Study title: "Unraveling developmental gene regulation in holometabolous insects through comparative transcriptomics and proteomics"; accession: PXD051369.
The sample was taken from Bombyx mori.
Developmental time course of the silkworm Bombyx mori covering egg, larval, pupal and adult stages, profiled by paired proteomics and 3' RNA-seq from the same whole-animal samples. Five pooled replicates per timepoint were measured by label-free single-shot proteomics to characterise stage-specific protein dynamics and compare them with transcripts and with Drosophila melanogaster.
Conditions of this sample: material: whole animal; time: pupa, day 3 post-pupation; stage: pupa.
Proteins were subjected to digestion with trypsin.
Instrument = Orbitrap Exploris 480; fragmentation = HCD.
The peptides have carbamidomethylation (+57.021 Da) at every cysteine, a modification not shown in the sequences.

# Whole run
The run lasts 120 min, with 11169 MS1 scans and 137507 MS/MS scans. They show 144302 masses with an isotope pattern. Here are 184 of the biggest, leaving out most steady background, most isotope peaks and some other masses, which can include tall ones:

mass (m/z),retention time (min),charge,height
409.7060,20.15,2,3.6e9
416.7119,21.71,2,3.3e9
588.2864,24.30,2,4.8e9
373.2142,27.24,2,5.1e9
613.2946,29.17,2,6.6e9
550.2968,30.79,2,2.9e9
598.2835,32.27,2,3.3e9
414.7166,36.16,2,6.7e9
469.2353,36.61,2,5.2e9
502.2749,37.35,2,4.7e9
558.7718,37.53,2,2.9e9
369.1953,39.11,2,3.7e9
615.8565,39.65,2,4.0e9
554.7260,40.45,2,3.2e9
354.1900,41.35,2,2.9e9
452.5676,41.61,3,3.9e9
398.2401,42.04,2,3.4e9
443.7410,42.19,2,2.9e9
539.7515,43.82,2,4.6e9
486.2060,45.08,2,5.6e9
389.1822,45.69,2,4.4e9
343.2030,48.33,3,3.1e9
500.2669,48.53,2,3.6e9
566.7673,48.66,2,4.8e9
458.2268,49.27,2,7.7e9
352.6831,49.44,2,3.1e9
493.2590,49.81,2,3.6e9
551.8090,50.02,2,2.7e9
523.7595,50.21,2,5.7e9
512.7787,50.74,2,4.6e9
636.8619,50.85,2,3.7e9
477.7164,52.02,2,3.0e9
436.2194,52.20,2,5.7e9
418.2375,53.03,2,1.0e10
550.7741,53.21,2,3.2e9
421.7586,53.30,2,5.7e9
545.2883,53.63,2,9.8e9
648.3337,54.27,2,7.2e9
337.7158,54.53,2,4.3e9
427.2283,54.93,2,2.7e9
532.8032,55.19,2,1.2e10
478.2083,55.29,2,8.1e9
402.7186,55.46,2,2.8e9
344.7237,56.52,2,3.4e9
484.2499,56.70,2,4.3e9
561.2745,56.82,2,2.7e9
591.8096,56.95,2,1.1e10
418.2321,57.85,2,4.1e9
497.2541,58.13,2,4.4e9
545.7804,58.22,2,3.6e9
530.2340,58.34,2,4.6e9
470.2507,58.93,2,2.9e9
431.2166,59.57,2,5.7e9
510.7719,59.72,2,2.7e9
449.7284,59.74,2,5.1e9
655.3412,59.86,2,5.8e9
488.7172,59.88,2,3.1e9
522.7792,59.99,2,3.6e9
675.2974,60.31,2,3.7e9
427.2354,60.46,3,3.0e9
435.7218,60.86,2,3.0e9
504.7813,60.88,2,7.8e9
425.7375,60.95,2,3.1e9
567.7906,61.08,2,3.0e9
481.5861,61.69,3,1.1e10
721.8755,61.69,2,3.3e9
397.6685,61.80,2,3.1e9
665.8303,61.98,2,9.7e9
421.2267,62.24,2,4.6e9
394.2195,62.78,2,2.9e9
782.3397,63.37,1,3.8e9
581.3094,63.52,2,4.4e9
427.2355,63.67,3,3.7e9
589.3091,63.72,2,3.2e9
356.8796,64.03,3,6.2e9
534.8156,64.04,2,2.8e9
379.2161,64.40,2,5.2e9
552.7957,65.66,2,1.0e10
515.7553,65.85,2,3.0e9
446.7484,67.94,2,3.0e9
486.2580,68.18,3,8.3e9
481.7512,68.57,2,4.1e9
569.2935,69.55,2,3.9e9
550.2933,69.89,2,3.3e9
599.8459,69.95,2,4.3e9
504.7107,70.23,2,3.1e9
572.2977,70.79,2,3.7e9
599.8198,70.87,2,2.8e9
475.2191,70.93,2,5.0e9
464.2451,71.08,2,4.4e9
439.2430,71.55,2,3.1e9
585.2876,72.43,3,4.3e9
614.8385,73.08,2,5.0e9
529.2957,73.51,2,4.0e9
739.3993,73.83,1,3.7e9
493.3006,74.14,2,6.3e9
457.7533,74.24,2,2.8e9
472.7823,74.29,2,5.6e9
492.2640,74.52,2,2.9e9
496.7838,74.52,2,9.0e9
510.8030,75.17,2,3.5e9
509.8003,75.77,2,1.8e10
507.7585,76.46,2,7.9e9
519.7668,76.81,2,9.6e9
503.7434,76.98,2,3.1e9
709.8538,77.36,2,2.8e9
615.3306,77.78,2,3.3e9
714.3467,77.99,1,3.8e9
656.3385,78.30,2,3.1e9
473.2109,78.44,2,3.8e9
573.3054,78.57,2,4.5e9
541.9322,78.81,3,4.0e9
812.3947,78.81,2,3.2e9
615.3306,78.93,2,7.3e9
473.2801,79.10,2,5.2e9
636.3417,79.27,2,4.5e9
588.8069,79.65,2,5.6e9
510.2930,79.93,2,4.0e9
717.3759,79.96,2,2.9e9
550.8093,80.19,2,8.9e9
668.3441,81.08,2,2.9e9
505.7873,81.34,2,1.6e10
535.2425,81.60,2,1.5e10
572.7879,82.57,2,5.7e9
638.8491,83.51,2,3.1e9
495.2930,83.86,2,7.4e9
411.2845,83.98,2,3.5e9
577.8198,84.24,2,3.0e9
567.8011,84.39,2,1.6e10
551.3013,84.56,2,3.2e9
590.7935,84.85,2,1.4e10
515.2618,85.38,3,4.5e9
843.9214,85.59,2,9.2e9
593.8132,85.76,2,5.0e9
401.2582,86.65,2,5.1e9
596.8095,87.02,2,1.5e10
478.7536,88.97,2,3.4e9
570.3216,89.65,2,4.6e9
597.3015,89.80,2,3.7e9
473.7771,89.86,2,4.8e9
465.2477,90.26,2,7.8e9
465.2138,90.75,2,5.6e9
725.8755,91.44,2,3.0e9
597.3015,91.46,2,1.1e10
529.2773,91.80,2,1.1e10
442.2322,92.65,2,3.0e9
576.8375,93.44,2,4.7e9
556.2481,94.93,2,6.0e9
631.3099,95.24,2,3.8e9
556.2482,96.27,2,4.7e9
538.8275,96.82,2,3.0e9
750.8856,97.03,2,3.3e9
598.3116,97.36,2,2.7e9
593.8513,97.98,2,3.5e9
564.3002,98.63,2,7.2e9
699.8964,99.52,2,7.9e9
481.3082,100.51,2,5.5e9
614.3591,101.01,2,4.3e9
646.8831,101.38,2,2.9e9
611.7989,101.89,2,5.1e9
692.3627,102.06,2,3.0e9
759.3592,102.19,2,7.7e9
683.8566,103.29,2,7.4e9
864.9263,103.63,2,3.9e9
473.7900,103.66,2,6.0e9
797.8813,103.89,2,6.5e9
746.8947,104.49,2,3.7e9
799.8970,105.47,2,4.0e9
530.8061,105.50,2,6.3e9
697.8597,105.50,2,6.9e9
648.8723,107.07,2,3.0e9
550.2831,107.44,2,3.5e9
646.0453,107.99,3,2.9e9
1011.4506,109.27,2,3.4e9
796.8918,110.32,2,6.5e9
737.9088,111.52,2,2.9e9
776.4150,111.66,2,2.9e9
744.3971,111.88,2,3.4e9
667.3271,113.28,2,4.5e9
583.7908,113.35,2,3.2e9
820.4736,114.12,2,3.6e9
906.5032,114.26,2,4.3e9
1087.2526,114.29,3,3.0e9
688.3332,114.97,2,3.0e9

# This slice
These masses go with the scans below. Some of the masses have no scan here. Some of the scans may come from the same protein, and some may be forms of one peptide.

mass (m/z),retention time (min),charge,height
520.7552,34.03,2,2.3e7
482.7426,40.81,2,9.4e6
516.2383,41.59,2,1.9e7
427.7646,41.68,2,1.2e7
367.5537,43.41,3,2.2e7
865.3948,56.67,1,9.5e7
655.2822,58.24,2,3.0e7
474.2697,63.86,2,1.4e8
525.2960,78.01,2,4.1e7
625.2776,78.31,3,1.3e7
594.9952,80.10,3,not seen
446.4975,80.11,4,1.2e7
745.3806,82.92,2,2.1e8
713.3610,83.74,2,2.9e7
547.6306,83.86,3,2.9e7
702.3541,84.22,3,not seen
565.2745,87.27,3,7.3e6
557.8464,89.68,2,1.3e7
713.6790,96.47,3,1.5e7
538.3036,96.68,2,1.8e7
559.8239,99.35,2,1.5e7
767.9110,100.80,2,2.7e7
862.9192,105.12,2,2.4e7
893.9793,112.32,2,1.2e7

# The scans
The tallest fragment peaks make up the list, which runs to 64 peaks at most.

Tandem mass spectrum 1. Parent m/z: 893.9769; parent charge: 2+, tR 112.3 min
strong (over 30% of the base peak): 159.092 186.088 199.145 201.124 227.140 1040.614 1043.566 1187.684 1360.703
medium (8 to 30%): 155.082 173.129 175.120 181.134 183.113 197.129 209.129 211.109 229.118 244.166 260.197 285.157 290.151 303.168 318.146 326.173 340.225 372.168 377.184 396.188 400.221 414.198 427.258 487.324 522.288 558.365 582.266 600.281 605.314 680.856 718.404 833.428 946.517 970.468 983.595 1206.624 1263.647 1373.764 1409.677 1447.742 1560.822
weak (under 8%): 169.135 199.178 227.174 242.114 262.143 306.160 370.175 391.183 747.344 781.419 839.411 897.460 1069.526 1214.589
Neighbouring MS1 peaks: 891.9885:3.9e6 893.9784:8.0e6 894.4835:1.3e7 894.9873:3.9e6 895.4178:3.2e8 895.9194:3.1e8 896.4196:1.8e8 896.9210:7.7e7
Possible peptides: {"EVGQWFGPNTIAQVLK": "99%"}
Source protein: Cysteine protease (A0A8R2LTI3)
Matched peaks: 260.197 (y2) | 487.324 (y4) | 558.365 (y5) | 983.595 (y9) | 1040.614 (y10) | 1187.684 (y11) | 1373.764 (y12) | 229.118 (b2) | 414.198 (b4) | 600.281 (b5) | 747.344 (b6) | 211.109 (b2-H2O) | 396.188 (b4-H2O) | 582.266 (b5-H2O) | 201.124 (a2) | 285.157 (int VGQ) | 370.175 (int GPNT) | 372.168 (int GQW) | 400.221 (int NTIA) | 159.092 (Imm-W)

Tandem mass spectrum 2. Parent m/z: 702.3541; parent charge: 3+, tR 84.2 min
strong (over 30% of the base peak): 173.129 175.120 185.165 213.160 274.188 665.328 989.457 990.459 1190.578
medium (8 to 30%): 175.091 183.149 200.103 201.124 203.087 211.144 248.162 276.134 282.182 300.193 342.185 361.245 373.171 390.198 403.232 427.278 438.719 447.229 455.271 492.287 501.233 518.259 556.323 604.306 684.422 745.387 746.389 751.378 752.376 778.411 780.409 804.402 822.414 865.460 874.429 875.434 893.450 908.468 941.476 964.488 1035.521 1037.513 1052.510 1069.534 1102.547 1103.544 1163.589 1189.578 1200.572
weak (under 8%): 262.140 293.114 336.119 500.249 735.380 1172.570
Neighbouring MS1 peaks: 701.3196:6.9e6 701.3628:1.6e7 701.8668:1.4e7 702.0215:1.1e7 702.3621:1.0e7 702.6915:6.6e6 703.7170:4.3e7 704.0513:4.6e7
Possible peptides: {"GLLHEANSAAAQYLFQQDK at M+1": "99%"}
Source protein: Uncharacterized protein (A0A8R2AQE6)
Matched peaks: 262.140 (y2) | 390.198 (y3) | 518.259 (y4) | 665.328 (y5) | 778.411 (y6) | 941.476 (y7) | 1069.534 (y8) | 735.380 (b7) | 822.414 (b8) | 893.450 (b9) | 447.229 (b9++) | 964.488 (b10) | 1035.521 (b11) | 1163.589 (b12) | 373.171 (y3-NH3) | 500.249 (y4-H2O) | 501.233 (y4-NH3) | 1052.510 (y8-NH3) | 804.402 (b8-H2O) | 875.434 (b9-H2O) | 438.719 (b9-NH3++) | 865.460 (a9)

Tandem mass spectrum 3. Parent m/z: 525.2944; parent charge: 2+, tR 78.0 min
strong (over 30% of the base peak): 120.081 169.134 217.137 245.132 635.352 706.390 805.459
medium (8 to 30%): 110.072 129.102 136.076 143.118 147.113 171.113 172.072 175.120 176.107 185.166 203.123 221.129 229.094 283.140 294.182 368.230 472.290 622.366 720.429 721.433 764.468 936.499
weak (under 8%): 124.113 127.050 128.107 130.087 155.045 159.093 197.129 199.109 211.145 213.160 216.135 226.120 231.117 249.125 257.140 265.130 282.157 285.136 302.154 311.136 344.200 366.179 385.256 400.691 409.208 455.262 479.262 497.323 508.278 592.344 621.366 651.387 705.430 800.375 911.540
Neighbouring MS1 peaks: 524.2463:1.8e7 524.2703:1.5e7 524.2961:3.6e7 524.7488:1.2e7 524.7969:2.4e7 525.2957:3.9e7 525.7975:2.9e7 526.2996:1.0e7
Possible peptides: {"LMVAYSPLR": "99%"}
Source protein: Uncharacterized protein (A0A8R2AQE6)
Matched peaks: 175.120 (y1) | 385.256 (y3) | 472.290 (y4) | 635.352 (y5) | 706.390 (y6) | 805.459 (y7) | 936.499 (y8) | 245.132 (b2) | 344.200 (b3) | 368.230 (y3-NH3) | 455.262 (y4-NH3) | 217.137 (a2) | 143.118 (int VA-CO) | 171.113 (int VA) | 203.123 (int MV-CO) | 211.145 (int PL) | 231.117 (int MV) | 302.154 (int MVA) | 136.076 (Imm-Y)
Apparently also in the isolation window: GNGVVIVDFK (2+, m/z 524.30): 147.113 (y1) | 172.072 (b2) | 229.094 (b3) | 294.182 (y2) | 409.208 (y3) | 508.278 (y4) | 621.366 (y5) | 720.429 (y6)

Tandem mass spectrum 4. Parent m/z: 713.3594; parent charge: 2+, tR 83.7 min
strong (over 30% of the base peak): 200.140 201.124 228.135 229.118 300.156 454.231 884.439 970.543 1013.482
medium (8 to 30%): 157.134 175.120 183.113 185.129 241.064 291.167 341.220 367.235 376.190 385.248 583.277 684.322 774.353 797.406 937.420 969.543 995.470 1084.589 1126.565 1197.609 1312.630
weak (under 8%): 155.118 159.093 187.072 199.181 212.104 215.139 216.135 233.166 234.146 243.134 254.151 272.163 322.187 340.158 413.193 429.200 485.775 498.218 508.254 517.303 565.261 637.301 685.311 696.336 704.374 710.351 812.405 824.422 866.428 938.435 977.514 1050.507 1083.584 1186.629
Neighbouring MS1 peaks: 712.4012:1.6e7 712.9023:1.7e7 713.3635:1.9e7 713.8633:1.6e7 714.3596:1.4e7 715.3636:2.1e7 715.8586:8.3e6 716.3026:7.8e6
Possible peptides: {"IDAIESLTEYGSK": "99%"}
Source protein: Methyltransferase domain-containing protein (A0A8R2LZU0)
Matched peaks: 234.146 (y2) | 291.167 (y3) | 454.231 (y4) | 583.277 (y5) | 684.322 (y6) | 797.406 (y7) | 884.439 (y8) | 1013.482 (y9) | 1126.565 (y10) | 1197.609 (y11) | 1312.630 (y12) | 229.118 (b2) | 300.156 (b3) | 216.135 (y2-H2O) | 565.261 (y5-H2O) | 866.428 (y8-H2O) | 995.470 (y9-H2O) | 201.124 (a2) | 272.163 (a3) | 157.134 (int AI-CO) | 185.129 (int AI) | 187.072 (int DA) | 215.139 (int LT) | 243.134 (int IE) | 429.200 (int DAIE)
Apparently also in the isolation window: NLLNPNQLEQIK (2+, m/z 712.40): 228.135 (b2) | 341.220 (b3) | 517.303 (y4) | 969.543 (y8) | 1083.584 (y9)

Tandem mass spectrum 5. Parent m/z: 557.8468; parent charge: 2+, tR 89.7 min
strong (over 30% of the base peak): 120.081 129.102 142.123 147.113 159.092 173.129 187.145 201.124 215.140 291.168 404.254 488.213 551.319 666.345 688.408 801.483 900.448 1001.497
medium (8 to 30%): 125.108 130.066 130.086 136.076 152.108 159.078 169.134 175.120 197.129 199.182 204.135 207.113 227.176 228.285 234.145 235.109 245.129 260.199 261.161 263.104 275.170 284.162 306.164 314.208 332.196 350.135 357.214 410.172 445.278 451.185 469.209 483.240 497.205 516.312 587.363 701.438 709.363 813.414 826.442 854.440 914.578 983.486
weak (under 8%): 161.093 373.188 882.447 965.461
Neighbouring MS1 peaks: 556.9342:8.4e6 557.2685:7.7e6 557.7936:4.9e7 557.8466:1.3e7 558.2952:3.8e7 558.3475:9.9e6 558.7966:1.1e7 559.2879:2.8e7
Possible peptides: {"SLILTAALGAGK": "99%"}
Source protein: GH18 domain-containing protein (A0A8R1WLL9)
Matched peaks: 147.113 (y1) | 204.135 (y2) | 275.170 (y3) | 332.196 (y4) | 445.278 (y5) | 516.312 (y6) | 587.363 (y7) | 688.408 (y8) | 801.483 (y9) | 914.578 (y10) | 201.124 (b2) | 314.208 (b3) | 129.102 (y1-H2O) | 130.086 (y1-NH3) | 173.129 (a2) | 357.214 (int LTAA)
Apparently also in the isolation window: ITSFDFLGSK (2+, m/z 557.79): 215.140 (b2) | 234.145 (y2) | 291.168 (y3) | 404.254 (y4) | 551.319 (y5) | 666.345 (y6) | 813.414 (y7) | 900.448 (y8) | 1001.497 (y9)

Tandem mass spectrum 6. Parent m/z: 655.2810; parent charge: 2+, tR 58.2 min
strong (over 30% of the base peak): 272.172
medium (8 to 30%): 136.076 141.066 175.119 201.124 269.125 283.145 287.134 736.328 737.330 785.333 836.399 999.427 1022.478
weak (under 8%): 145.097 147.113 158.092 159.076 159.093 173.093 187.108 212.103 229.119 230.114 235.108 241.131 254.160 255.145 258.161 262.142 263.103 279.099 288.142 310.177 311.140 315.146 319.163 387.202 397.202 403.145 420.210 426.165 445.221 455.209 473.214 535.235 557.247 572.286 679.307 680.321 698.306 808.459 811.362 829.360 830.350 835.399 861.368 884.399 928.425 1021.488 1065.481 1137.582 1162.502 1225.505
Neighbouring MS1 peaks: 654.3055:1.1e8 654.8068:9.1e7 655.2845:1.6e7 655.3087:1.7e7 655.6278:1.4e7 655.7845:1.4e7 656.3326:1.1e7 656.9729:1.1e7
Possible peptides: {"FYDVSYDTGDK": "99%"}
Source protein: Uncharacterized protein (A0A8R2AQE6)
Matched peaks: 147.113 (y1) | 262.142 (y2) | 319.163 (y3) | 420.210 (y4) | 535.235 (y5) | 698.306 (y6) | 785.333 (y7) | 884.399 (y8) | 999.427 (y9) | 1162.502 (y10) | 311.140 (b2) | 426.165 (b3) | 283.145 (a2) | 136.076 (Imm-Y)
Apparently also in the isolation window: GTQWVGYEDPR (2+, m/z 654.31): 159.076 (b2) | 175.119 (y1) | 272.172 (y2) | 287.134 (b3) | 387.202 (y3) | 473.214 (b4) | 572.286 (b5) | 679.307 (y5) | 736.328 (y6) | 835.399 (y7)

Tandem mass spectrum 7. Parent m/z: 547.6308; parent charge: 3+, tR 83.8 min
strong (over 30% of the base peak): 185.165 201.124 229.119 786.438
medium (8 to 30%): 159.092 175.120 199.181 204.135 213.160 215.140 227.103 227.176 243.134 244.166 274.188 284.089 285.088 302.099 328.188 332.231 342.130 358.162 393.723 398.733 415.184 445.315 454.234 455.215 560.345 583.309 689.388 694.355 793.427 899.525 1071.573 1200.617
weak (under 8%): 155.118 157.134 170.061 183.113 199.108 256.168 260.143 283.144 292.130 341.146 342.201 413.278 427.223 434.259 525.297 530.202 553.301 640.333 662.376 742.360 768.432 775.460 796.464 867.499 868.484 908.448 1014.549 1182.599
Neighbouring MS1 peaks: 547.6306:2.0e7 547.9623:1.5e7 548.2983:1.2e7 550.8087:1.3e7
Possible peptides: {"VLDIEGDLPEDLKGK": "99%"}
Source protein: Methyltransferase domain-containing protein (A0A8R2LZU0)
Matched peaks: 204.135 (y2) | 332.231 (y3) | 445.315 (y4) | 560.345 (y5) | 689.388 (y6) | 786.438 (y7) | 393.723 (y7++) | 899.525 (y8) | 1014.549 (y9) | 1071.573 (y10) | 1200.617 (y11) | 213.160 (b2) | 328.188 (b3) | 742.360 (b7) | 768.432 (y7-H2O) | 1182.599 (y11-H2O) | 185.165 (a2) | 284.089 (int EGD-H2O) | 302.099 (int EGD) | 342.130 (int PED) | 342.201 (int LDI) | 358.162 (int DIE) | 415.184 (int DIEG) | 455.215 (int DLPE) | 583.309 (int PEDLK) | 640.333 (int PEDLKG)

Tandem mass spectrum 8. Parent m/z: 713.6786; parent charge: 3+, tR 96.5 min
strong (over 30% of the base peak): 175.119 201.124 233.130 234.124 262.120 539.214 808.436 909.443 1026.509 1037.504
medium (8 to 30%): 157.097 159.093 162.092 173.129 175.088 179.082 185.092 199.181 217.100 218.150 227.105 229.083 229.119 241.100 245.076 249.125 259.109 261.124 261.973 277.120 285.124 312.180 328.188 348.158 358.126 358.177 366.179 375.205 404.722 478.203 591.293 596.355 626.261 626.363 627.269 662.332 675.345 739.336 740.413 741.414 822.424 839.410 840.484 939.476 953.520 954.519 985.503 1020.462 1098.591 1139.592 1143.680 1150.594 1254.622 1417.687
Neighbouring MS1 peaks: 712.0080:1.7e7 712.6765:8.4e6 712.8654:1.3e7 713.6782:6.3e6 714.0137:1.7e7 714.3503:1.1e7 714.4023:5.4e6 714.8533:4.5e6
Possible peptides: {"NFLSPYYDLSMPDQHIAK": "99%"}
Source protein: Methyltransferase domain-containing protein (A0A8R2LZU0)
Matched peaks: 218.150 (y2) | 596.355 (y5) | 808.436 (y7) | 404.722 (y7++) | 939.476 (y8) | 1026.509 (y9) | 1139.592 (y10) | 1254.622 (y11) | 1417.687 (y12) | 839.410 (y14++) | 262.120 (b2) | 375.205 (b3) | 201.124 (y2-NH3) | 358.177 (b3-NH3) | 234.124 (a2) | 348.158 (int SPY) | 539.214 (int PYYD) | 591.293 (int PDQHI) | 662.332 (int PDQHIA) | 739.336 (int PYYDLS)

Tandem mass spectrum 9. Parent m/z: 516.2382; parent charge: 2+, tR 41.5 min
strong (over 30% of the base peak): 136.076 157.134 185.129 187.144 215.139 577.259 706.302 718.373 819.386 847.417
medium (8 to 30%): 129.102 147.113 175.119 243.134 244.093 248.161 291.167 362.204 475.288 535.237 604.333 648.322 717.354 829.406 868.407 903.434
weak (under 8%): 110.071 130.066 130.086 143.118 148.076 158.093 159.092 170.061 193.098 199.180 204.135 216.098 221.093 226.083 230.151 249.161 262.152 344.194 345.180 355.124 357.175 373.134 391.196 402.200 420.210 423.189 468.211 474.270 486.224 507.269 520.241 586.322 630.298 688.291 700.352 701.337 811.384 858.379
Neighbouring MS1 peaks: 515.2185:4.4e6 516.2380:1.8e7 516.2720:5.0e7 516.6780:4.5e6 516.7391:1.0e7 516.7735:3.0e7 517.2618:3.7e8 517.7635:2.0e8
Possible peptides: {"YGYIDESGK": "99%"}
Source protein: Putative cuticle protein (BmorCPR55, C0H6P7)
Matched peaks: 147.113 (y1) | 204.135 (y2) | 291.167 (y3) | 420.210 (y4) | 535.237 (y5) | 648.322 (y6) | 811.384 (y7) | 868.407 (y8) | 221.093 (b2) | 129.102 (y1-H2O) | 130.086 (y1-NH3) | 402.200 (y4-H2O) | 193.098 (a2) | 136.076 (Imm-Y)

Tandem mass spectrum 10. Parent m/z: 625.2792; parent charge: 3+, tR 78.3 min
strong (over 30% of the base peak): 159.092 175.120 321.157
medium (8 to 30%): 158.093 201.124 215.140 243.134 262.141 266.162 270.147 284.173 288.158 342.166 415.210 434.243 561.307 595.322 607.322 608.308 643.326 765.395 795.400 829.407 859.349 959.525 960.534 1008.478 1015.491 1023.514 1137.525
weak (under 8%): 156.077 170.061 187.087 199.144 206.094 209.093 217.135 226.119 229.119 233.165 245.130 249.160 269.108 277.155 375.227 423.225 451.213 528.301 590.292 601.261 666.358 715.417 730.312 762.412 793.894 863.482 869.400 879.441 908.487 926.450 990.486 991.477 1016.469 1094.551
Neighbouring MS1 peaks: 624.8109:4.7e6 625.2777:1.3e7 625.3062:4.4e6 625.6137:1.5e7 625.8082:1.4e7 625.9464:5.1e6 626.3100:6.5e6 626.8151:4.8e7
Possible peptides: {"NKDENEEWWDLMHK": "99%"}
Source protein: Uncharacterized protein (A0A8R2AQE6)
Matched peaks: 284.173 (y2) | 415.210 (y3) | 528.301 (y4) | 643.326 (y5) | 829.407 (y6) | 1015.491 (y7) | 601.261 (b5) | 730.312 (b6) | 859.349 (b7) | 266.162 (y2-H2O) | 226.119 (b2-NH3) | 159.092 (Imm-W)

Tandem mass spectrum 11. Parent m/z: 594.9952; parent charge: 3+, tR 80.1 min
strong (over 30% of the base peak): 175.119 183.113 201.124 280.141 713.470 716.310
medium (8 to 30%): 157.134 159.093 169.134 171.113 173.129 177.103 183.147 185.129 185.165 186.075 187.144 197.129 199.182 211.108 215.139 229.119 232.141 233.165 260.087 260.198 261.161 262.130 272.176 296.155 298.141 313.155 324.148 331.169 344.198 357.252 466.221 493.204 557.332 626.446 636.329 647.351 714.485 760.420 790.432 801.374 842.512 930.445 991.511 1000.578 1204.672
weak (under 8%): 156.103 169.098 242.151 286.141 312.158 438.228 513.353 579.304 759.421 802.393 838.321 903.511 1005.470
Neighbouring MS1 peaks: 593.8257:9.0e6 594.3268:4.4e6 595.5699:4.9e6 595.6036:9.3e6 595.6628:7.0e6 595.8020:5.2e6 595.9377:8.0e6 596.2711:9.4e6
Possible peptides: {"AAHWLGFGTESLRPIK": "99%"}
Source protein: Uncharacterized protein (A0A8R2AQE6)
Matched peaks: 260.198 (y2) | 357.252 (y3) | 513.353 (y4) | 713.470 (y6) | 842.512 (y7) | 1000.578 (y9) | 1204.672 (y11) | 280.141 (b3) | 466.221 (b4) | 579.304 (b5) | 636.329 (b6) | 262.130 (b3-H2O) | 438.228 (a4) | 159.093 (Imm-W)

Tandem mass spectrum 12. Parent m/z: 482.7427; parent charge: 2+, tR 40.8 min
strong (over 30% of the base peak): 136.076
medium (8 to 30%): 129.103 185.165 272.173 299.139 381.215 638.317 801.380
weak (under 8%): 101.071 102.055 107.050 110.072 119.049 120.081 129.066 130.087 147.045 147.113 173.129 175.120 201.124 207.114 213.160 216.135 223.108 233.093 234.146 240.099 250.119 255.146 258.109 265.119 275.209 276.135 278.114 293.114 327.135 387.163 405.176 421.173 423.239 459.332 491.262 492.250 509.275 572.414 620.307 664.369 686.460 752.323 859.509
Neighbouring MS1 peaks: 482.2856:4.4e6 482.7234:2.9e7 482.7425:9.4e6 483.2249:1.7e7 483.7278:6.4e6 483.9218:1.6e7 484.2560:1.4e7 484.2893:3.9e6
Possible peptides: no peptide assigned

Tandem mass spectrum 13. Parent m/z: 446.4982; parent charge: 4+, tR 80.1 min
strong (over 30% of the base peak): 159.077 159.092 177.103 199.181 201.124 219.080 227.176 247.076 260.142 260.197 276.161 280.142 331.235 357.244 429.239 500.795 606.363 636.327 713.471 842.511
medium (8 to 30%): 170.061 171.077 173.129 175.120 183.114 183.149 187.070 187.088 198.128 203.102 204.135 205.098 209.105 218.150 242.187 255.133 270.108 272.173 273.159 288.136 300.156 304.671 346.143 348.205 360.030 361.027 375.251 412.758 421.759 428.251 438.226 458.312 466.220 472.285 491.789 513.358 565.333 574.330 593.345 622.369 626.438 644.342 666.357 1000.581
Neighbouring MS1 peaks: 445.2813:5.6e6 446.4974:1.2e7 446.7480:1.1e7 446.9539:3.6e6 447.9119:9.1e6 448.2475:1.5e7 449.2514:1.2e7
Same neutral mass as scan 11, in a different charge state and at about the same time. Recurring here: that scan's b3, b4, b6, y2, y4, y6, y7 and y9.
Possible peptides: {"AAHWLGFGTESLRPIK": "99%"}
Source protein: Uncharacterized protein (A0A8R2AQE6)
Matched peaks: 260.197 (y2) | 513.358 (y4) | 626.438 (y5) | 713.471 (y6) | 842.511 (y7) | 421.759 (y7++) | 472.285 (y8++) | 1000.581 (y9) | 500.795 (y9++) | 574.330 (y10++) | 280.142 (b3) | 466.220 (b4) | 636.327 (b6) | 242.187 (y2-H2O) | 412.758 (y7-H2O++) | 491.789 (y9-H2O++) | 438.226 (a4) | 159.092 (Imm-W)

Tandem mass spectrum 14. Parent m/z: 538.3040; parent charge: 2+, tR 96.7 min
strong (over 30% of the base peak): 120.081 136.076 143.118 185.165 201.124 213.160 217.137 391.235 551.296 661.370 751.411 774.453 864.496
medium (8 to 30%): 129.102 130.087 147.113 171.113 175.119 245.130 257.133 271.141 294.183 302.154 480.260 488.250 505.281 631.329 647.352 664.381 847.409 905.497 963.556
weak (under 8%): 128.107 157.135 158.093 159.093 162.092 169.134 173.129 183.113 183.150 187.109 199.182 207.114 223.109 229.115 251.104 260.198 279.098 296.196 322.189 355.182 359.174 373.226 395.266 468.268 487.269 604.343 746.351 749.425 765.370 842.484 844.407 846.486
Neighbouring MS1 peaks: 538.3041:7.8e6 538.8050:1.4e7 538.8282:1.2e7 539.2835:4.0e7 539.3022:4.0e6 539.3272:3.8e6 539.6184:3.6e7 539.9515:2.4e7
Possible peptides: {"GLMIGVNPFK": "99%"}
Source protein: Methyltransferase domain-containing protein (A0A8R2LZU0)
Matched peaks: 147.113 (y1) | 294.183 (y2) | 391.235 (y3) | 505.281 (y4) | 604.343 (y5) | 661.370 (y6) | 774.453 (y7) | 905.497 (y8) | 171.113 (b2) | 302.154 (b3) | 129.102 (y1-H2O) | 130.087 (y1-NH3) | 373.226 (y3-H2O) | 487.269 (y4-H2O) | 488.250 (y4-NH3) | 143.118 (a2) | 271.141 (int GVN) | 359.174 (int NPF) | 120.081 (Imm-F)
Apparently also in the isolation window: IVLSIATFGR (2+, m/z 538.83): 175.119 (y1) | 213.160 (b2) | 480.260 (y4) | 551.296 (y5) | 664.381 (y6) | 751.411 (y7) | 864.496 (y8)

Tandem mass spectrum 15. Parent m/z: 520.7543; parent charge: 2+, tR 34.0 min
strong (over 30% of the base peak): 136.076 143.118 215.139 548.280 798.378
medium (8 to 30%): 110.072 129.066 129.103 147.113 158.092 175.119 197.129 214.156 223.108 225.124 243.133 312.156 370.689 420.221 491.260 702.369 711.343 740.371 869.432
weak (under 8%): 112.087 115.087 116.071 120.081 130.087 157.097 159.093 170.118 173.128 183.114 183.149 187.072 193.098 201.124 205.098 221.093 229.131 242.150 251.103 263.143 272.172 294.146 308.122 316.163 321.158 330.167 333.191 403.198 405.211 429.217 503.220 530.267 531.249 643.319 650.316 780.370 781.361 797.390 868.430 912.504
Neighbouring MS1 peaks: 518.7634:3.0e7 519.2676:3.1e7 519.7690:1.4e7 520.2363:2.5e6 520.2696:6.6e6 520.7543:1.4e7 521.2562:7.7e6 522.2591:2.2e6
Possible peptides: {"EISYGASSAR": "99%"}
Source protein: Putative cuticle protein (BmorCPR55, C0H6P7)
Matched peaks: 175.119 (y1) | 333.191 (y3) | 420.221 (y4) | 491.260 (y5) | 548.280 (y6) | 711.343 (y7) | 798.378 (y8) | 243.133 (b2) | 330.167 (b3) | 158.092 (y1-NH3) | 229.131 (y2-NH3) | 316.163 (y3-NH3) | 403.198 (y4-NH3) | 530.267 (y6-H2O) | 531.249 (y6-NH3) | 780.370 (y8-H2O) | 225.124 (b2-H2O) | 312.156 (b3-H2O) | 215.139 (a2) | 129.066 (int GA) | 173.128 (int IS-CO) | 183.114 (int IS-H2O) | 193.098 (int YG-CO) | 201.124 (int IS) | 221.093 (int YG) | 223.108 (int SY-CO) | 251.103 (int SY) | 308.122 (int SYG) | 112.087 (Imm-R-NH3) | 136.076 (Imm-Y)

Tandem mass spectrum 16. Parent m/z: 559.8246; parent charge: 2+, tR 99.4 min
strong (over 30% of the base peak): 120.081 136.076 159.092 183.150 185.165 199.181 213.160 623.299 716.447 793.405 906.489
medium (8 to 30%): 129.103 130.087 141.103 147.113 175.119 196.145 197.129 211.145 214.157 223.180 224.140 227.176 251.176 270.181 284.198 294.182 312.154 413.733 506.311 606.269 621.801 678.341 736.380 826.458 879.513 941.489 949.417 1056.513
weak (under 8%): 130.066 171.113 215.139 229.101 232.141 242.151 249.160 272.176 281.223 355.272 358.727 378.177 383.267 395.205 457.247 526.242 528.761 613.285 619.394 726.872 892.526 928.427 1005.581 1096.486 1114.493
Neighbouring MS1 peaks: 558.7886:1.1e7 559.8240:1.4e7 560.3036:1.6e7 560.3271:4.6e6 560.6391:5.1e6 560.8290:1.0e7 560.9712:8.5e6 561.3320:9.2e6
Possible peptides: {"LVLGLPMYGR": "99%"}
Source protein: GH18 domain-containing protein (A0A8R1WLL9)
Matched peaks: 175.119 (y1) | 232.141 (y2) | 395.205 (y3) | 526.242 (y4) | 623.299 (y5) | 312.154 (y5++) | 736.380 (y6) | 793.405 (y7) | 906.489 (y8) | 213.160 (b2) | 383.267 (b4) | 378.177 (y3-NH3) | 606.269 (y5-NH3) | 185.165 (a2) | 355.272 (a4) | 171.113 (int LG) | 183.150 (int LP-CO) | 211.145 (int LP) | 229.101 (int PM) | 270.181 (int VLG) | 284.198 (int LGL) | 136.076 (Imm-Y)
Apparently also in the isolation window: LIPLWDDNRVYFK (3+, m/z 560.30): 147.113 (y1) | 227.176 (b2) | 294.182 (y2) | 457.247 (y3) | 826.458 (y6) | 941.489 (y7) | 1056.513 (y8)

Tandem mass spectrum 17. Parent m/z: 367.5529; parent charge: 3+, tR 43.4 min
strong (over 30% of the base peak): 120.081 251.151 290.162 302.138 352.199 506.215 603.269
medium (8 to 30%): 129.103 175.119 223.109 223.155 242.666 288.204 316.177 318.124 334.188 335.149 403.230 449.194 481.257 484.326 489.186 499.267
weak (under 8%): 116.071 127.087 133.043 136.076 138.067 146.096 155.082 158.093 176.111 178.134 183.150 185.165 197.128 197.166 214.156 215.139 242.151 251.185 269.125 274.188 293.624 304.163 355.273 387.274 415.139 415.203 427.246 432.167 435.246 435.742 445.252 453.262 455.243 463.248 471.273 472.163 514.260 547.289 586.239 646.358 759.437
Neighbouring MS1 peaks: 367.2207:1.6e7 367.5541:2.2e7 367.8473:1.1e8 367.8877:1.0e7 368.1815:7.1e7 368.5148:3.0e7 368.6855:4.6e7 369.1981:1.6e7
Possible peptides: {"VLQIVKDER at M+1": "60%", "other": "40%"}
Source protein: Uncharacterized protein (A0A8R2AQE6), if the peptide is right
Matched peaks: 175.119 (y1) | 304.163 (y2) | 547.289 (y4) | 646.358 (y5) | 759.437 (y6) | 158.093 (y1-NH3) | 435.246 (y7-H2O++) | 435.742 (y7-NH3++) | 185.165 (a2)

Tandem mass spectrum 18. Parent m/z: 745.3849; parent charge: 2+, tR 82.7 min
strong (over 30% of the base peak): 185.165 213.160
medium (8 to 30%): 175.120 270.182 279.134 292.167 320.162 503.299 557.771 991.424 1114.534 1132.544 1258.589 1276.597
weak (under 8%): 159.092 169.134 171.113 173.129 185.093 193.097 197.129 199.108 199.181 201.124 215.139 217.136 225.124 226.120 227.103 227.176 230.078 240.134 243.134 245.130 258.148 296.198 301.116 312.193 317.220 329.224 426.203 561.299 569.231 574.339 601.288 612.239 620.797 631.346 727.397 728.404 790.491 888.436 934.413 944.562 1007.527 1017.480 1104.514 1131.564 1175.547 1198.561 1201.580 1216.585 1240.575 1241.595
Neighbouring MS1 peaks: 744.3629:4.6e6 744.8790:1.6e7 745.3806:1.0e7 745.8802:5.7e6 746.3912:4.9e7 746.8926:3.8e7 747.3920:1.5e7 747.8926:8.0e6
Possible peptides: {"VTIAIGGWNEGSER at M+1": "80%", "other": "20%"}
Source protein: GH18 domain-containing protein (A0A8R1WLL9), if the peptide is right
Matched peaks: 175.120 (y1) | 934.413 (y8) | 991.424 (y9) | 1104.514 (y10) | 1175.547 (y11) | 201.124 (b2) | 296.198 (b3-H2O) | 173.129 (a2) | 159.092 (Imm-W)

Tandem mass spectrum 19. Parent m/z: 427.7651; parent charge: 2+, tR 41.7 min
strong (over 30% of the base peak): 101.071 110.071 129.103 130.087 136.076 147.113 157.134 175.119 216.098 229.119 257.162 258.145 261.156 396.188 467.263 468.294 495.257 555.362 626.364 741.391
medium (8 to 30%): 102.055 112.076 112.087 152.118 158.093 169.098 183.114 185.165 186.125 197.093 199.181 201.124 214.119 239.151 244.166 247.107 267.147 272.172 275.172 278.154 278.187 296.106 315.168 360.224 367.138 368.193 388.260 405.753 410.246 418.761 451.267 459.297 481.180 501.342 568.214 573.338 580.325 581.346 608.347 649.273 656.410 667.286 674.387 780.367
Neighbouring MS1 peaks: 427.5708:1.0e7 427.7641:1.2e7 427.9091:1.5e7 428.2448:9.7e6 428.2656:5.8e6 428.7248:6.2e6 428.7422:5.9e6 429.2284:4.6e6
Possible peptides: not identified

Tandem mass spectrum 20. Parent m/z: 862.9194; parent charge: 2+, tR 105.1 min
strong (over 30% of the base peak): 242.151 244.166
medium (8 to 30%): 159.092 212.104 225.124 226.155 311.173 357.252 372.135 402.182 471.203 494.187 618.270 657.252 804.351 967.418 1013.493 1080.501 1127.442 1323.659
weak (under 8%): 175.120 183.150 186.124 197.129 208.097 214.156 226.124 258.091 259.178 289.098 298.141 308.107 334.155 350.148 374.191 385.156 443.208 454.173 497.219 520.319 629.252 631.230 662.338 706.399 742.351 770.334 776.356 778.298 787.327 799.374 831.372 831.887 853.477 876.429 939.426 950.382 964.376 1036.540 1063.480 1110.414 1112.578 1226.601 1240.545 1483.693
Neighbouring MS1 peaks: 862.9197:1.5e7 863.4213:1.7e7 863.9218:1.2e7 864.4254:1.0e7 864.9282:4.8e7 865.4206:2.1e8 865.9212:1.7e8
Possible peptides: {"LQCPNVCFWYIPK": "99%"}
Source protein: Uncharacterized protein (A0A8R2AQE6)
Matched peaks: 244.166 (y2) | 357.252 (y3) | 520.319 (y4) | 706.399 (y5) | 853.477 (y6) | 1013.493 (y7) | 1112.578 (y8) | 1226.601 (y9) | 1323.659 (y10) | 662.338 (y10++) | 1483.693 (y11) | 742.351 (y11++) | 242.151 (b2) | 402.182 (b3) | 226.155 (y2-H2O) | 225.124 (b2-NH3) | 385.156 (b3-NH3) | 214.156 (a2) | 374.191 (a3) | 212.104 (int PN) | 258.091 (int CP) | 289.098 (int QC) | 308.107 (int CF) | 311.173 (int PNV) | 334.155 (int FW) | 372.135 (int CPN) | 471.203 (int CPNV) | 494.187 (int CFW) | 497.219 (int FWY) | 618.270 (int PNVCF) | 657.252 (int CFWY) | 804.351 (int PNVCFW) | 159.092 (Imm-W)

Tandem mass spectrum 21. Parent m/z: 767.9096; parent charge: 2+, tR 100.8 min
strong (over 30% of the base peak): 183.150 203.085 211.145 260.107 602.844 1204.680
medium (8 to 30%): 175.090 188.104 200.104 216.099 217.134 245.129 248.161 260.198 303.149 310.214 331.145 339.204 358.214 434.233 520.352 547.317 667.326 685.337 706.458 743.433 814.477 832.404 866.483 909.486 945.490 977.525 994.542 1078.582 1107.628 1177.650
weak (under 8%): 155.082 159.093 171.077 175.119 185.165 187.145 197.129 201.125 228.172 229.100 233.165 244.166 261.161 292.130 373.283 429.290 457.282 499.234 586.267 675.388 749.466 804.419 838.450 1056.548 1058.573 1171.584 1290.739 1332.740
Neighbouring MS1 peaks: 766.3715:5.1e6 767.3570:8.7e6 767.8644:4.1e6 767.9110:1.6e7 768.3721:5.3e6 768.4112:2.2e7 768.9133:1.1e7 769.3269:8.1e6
Possible peptides: {"MAGAPLQCSVFLIK": "99%"}
Source protein: Uncharacterized protein (A0A8R2AQE6)
Matched peaks: 260.198 (y2) | 373.283 (y3) | 520.352 (y4) | 706.458 (y6) | 866.483 (y7) | 994.542 (y8) | 1107.628 (y9) | 1204.680 (y10) | 602.844 (y10++) | 1332.740 (y12) | 203.085 (b2) | 260.107 (b3) | 331.145 (b4) | 977.525 (y8-NH3) | 175.090 (a2) | 303.149 (a4) | 183.150 (int PL-CO) | 200.104 (int AGA) | 211.145 (int PL) | 233.165 (int FL-CO) | 261.161 (int FL) | 339.204 (int PLQ) | 499.234 (int PLQC) | 586.267 (int PLQCS) | 685.337 (int PLQCSV)
Apparently also in the isolation window: NTM(+15.99)DFAYQLWTK (2+, m/z 767.36): 216.099 (b2) | 248.161 (y2) | 675.388 (y5) | 838.450 (y6) | 909.486 (y7) | 1056.548 (y8) | 1171.584 (y9)

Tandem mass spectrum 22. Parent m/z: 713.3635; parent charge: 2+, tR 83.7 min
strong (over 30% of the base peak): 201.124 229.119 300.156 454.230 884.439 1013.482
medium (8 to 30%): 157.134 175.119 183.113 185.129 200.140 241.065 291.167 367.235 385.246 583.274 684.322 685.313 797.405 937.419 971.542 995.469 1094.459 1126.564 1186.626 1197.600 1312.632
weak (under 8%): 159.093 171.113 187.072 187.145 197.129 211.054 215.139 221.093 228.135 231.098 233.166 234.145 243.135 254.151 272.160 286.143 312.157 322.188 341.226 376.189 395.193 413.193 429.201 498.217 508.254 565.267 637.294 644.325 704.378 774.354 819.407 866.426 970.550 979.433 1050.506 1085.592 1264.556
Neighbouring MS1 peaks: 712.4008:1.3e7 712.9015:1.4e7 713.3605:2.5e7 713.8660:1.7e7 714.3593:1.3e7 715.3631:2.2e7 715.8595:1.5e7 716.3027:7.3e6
Same precursor as scan 4 and at about the same time. Shared peaks include that scan's y5, y6, y7, y8, y9, y10, y11 and y12.
Possible peptides: {"IDAIESLTEYGSK": "99%"}
Source protein: Methyltransferase domain-containing protein (A0A8R2LZU0)
Matched peaks: 234.145 (y2) | 291.167 (y3) | 454.230 (y4) | 583.274 (y5) | 684.322 (y6) | 797.405 (y7) | 884.439 (y8) | 1013.482 (y9) | 1126.564 (y10) | 1197.600 (y11) | 1312.632 (y12) | 229.119 (b2) | 300.156 (b3) | 565.267 (y5-H2O) | 866.426 (y8-H2O) | 995.469 (y9-H2O) | 201.124 (a2) | 272.160 (a3) | 157.134 (int AI-CO) | 185.129 (int AI) | 187.072 (int DA) | 187.145 (int LT-CO) | 197.129 (int LT-H2O) | 215.139 (int LT) | 221.093 (int YG) | 231.098 (int TE) | 243.135 (int IE) | 429.201 (int DAIE)

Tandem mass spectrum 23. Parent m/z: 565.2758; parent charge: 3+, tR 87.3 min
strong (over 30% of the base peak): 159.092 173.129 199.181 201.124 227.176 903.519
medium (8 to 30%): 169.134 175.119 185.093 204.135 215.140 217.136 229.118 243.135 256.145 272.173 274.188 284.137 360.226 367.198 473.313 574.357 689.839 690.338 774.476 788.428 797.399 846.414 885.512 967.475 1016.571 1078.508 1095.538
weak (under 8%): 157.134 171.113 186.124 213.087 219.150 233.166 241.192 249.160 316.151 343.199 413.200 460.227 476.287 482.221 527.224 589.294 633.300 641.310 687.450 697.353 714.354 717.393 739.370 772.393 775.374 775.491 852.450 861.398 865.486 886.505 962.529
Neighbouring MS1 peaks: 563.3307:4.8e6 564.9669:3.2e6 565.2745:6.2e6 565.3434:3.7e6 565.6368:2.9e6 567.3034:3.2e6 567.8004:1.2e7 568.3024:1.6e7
Possible peptides: {"SLDPWQDLEKDYGK": "99%"}
Source protein: GH18 domain-containing protein (A0A8R1WLL9)
Matched peaks: 204.135 (y2) | 367.198 (y3) | 482.221 (y4) | 739.370 (y6) | 852.450 (y7) | 967.475 (y8) | 1095.538 (y9) | 641.310 (y10++) | 689.839 (y11++) | 460.227 (y11+++) | 201.124 (b2) | 316.151 (b3) | 413.200 (b4) | 186.124 (y2-H2O) | 1078.508 (y9-NH3) | 173.129 (a2) | 527.224 (int DPWQ) | 159.092 (Imm-W) | 690.338 (y11++ iso1)
Apparently also in the isolation window: LLESLTLNVK (2+, m/z 565.34): 227.176 (b2) | 360.226 (y3) | 473.313 (y4) | 574.357 (y5) | 774.476 (y7) | 903.519 (y8)

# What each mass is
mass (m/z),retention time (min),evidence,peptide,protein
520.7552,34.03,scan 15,EISYGASSAR,BmorCPR55
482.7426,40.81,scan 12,not assigned,-
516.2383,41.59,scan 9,YGYIDESGK,BmorCPR55
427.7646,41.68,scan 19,not assigned,-
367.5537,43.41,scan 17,VLQIVKDER at M+1 (uncertain),"Uncharacterized protein (A0A8R2AQE6), if the peptide is right"
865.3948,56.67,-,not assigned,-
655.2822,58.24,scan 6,FYDVSYDTGDK,Uncharacterized protein (A0A8R2AQE6)
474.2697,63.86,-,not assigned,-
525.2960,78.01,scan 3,LMVAYSPLR,Uncharacterized protein (A0A8R2AQE6)
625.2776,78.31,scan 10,NKDENEEWWDLMHK,Uncharacterized protein (A0A8R2AQE6)
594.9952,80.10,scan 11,AAHWLGFGTESLRPIK,Uncharacterized protein (A0A8R2AQE6)
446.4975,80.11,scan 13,AAHWLGFGTESLRPIK,Uncharacterized protein (A0A8R2AQE6)
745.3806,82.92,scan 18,VTIAIGGWNEGSER at M+1 (uncertain),"GH18 domain-containing protein (A0A8R1WLL9), if the peptide is right"
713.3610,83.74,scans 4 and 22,IDAIESLTEYGSK,Methyltransferase domain-containing protein (A0A8R2LZU0)
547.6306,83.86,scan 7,VLDIEGDLPEDLKGK,Methyltransferase domain-containing protein (A0A8R2LZU0)
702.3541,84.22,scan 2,GLLHEANSAAAQYLFQQDK at M+1,Uncharacterized protein (A0A8R2AQE6)
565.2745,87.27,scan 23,SLDPWQDLEKDYGK,GH18 domain-containing protein (A0A8R1WLL9)
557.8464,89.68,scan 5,SLILTAALGAGK,GH18 domain-containing protein (A0A8R1WLL9)
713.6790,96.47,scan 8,NFLSPYYDLSMPDQHIAK,Methyltransferase domain-containing protein (A0A8R2LZU0)
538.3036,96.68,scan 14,GLMIGVNPFK,Methyltransferase domain-containing protein (A0A8R2LZU0)
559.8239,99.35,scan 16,LVLGLPMYGR,GH18 domain-containing protein (A0A8R1WLL9)
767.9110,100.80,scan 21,MAGAPLQCSVFLIK,Uncharacterized protein (A0A8R2AQE6)
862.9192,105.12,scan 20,LQCPNVCFWYIPK,Uncharacterized protein (A0A8R2AQE6)
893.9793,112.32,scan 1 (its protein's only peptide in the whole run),EVGQWFGPNTIAQVLK,Cysteine protease (A0A8R2LTI3) (rests on one peptide)

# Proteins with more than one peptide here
- Scans 2, 3, 6, 10, 11, 13, 20 and 21: 7 peptides of Uncharacterized protein (A0A8R2AQE6). These scans cover residues 176-191, 285-298, 301-330, 386-398, 402-415 and 430-438 of its 479 residues. Scan 17 may belong here too.
- Scans 4, 7, 8, 14 and 22: 4 peptides of Methyltransferase domain-containing protein (A0A8R2LZU0). These scans cover residues 45-57, 117-131, 196-213 and 242-251 of its 294 residues.
- Scans 5, 16 and 23: 3 peptides of GH18 domain-containing protein (A0A8R1WLL9). These scans cover residues 78-91, 187-198 and 266-275 of its 513 residues. Scan 18 may belong here too.
- Scans 9 and 15: 2 peptides of Putative cuticle protein (BmorCPR55, C0H6P7). These scans cover residues 70-78 and 81-90 of its 287 residues.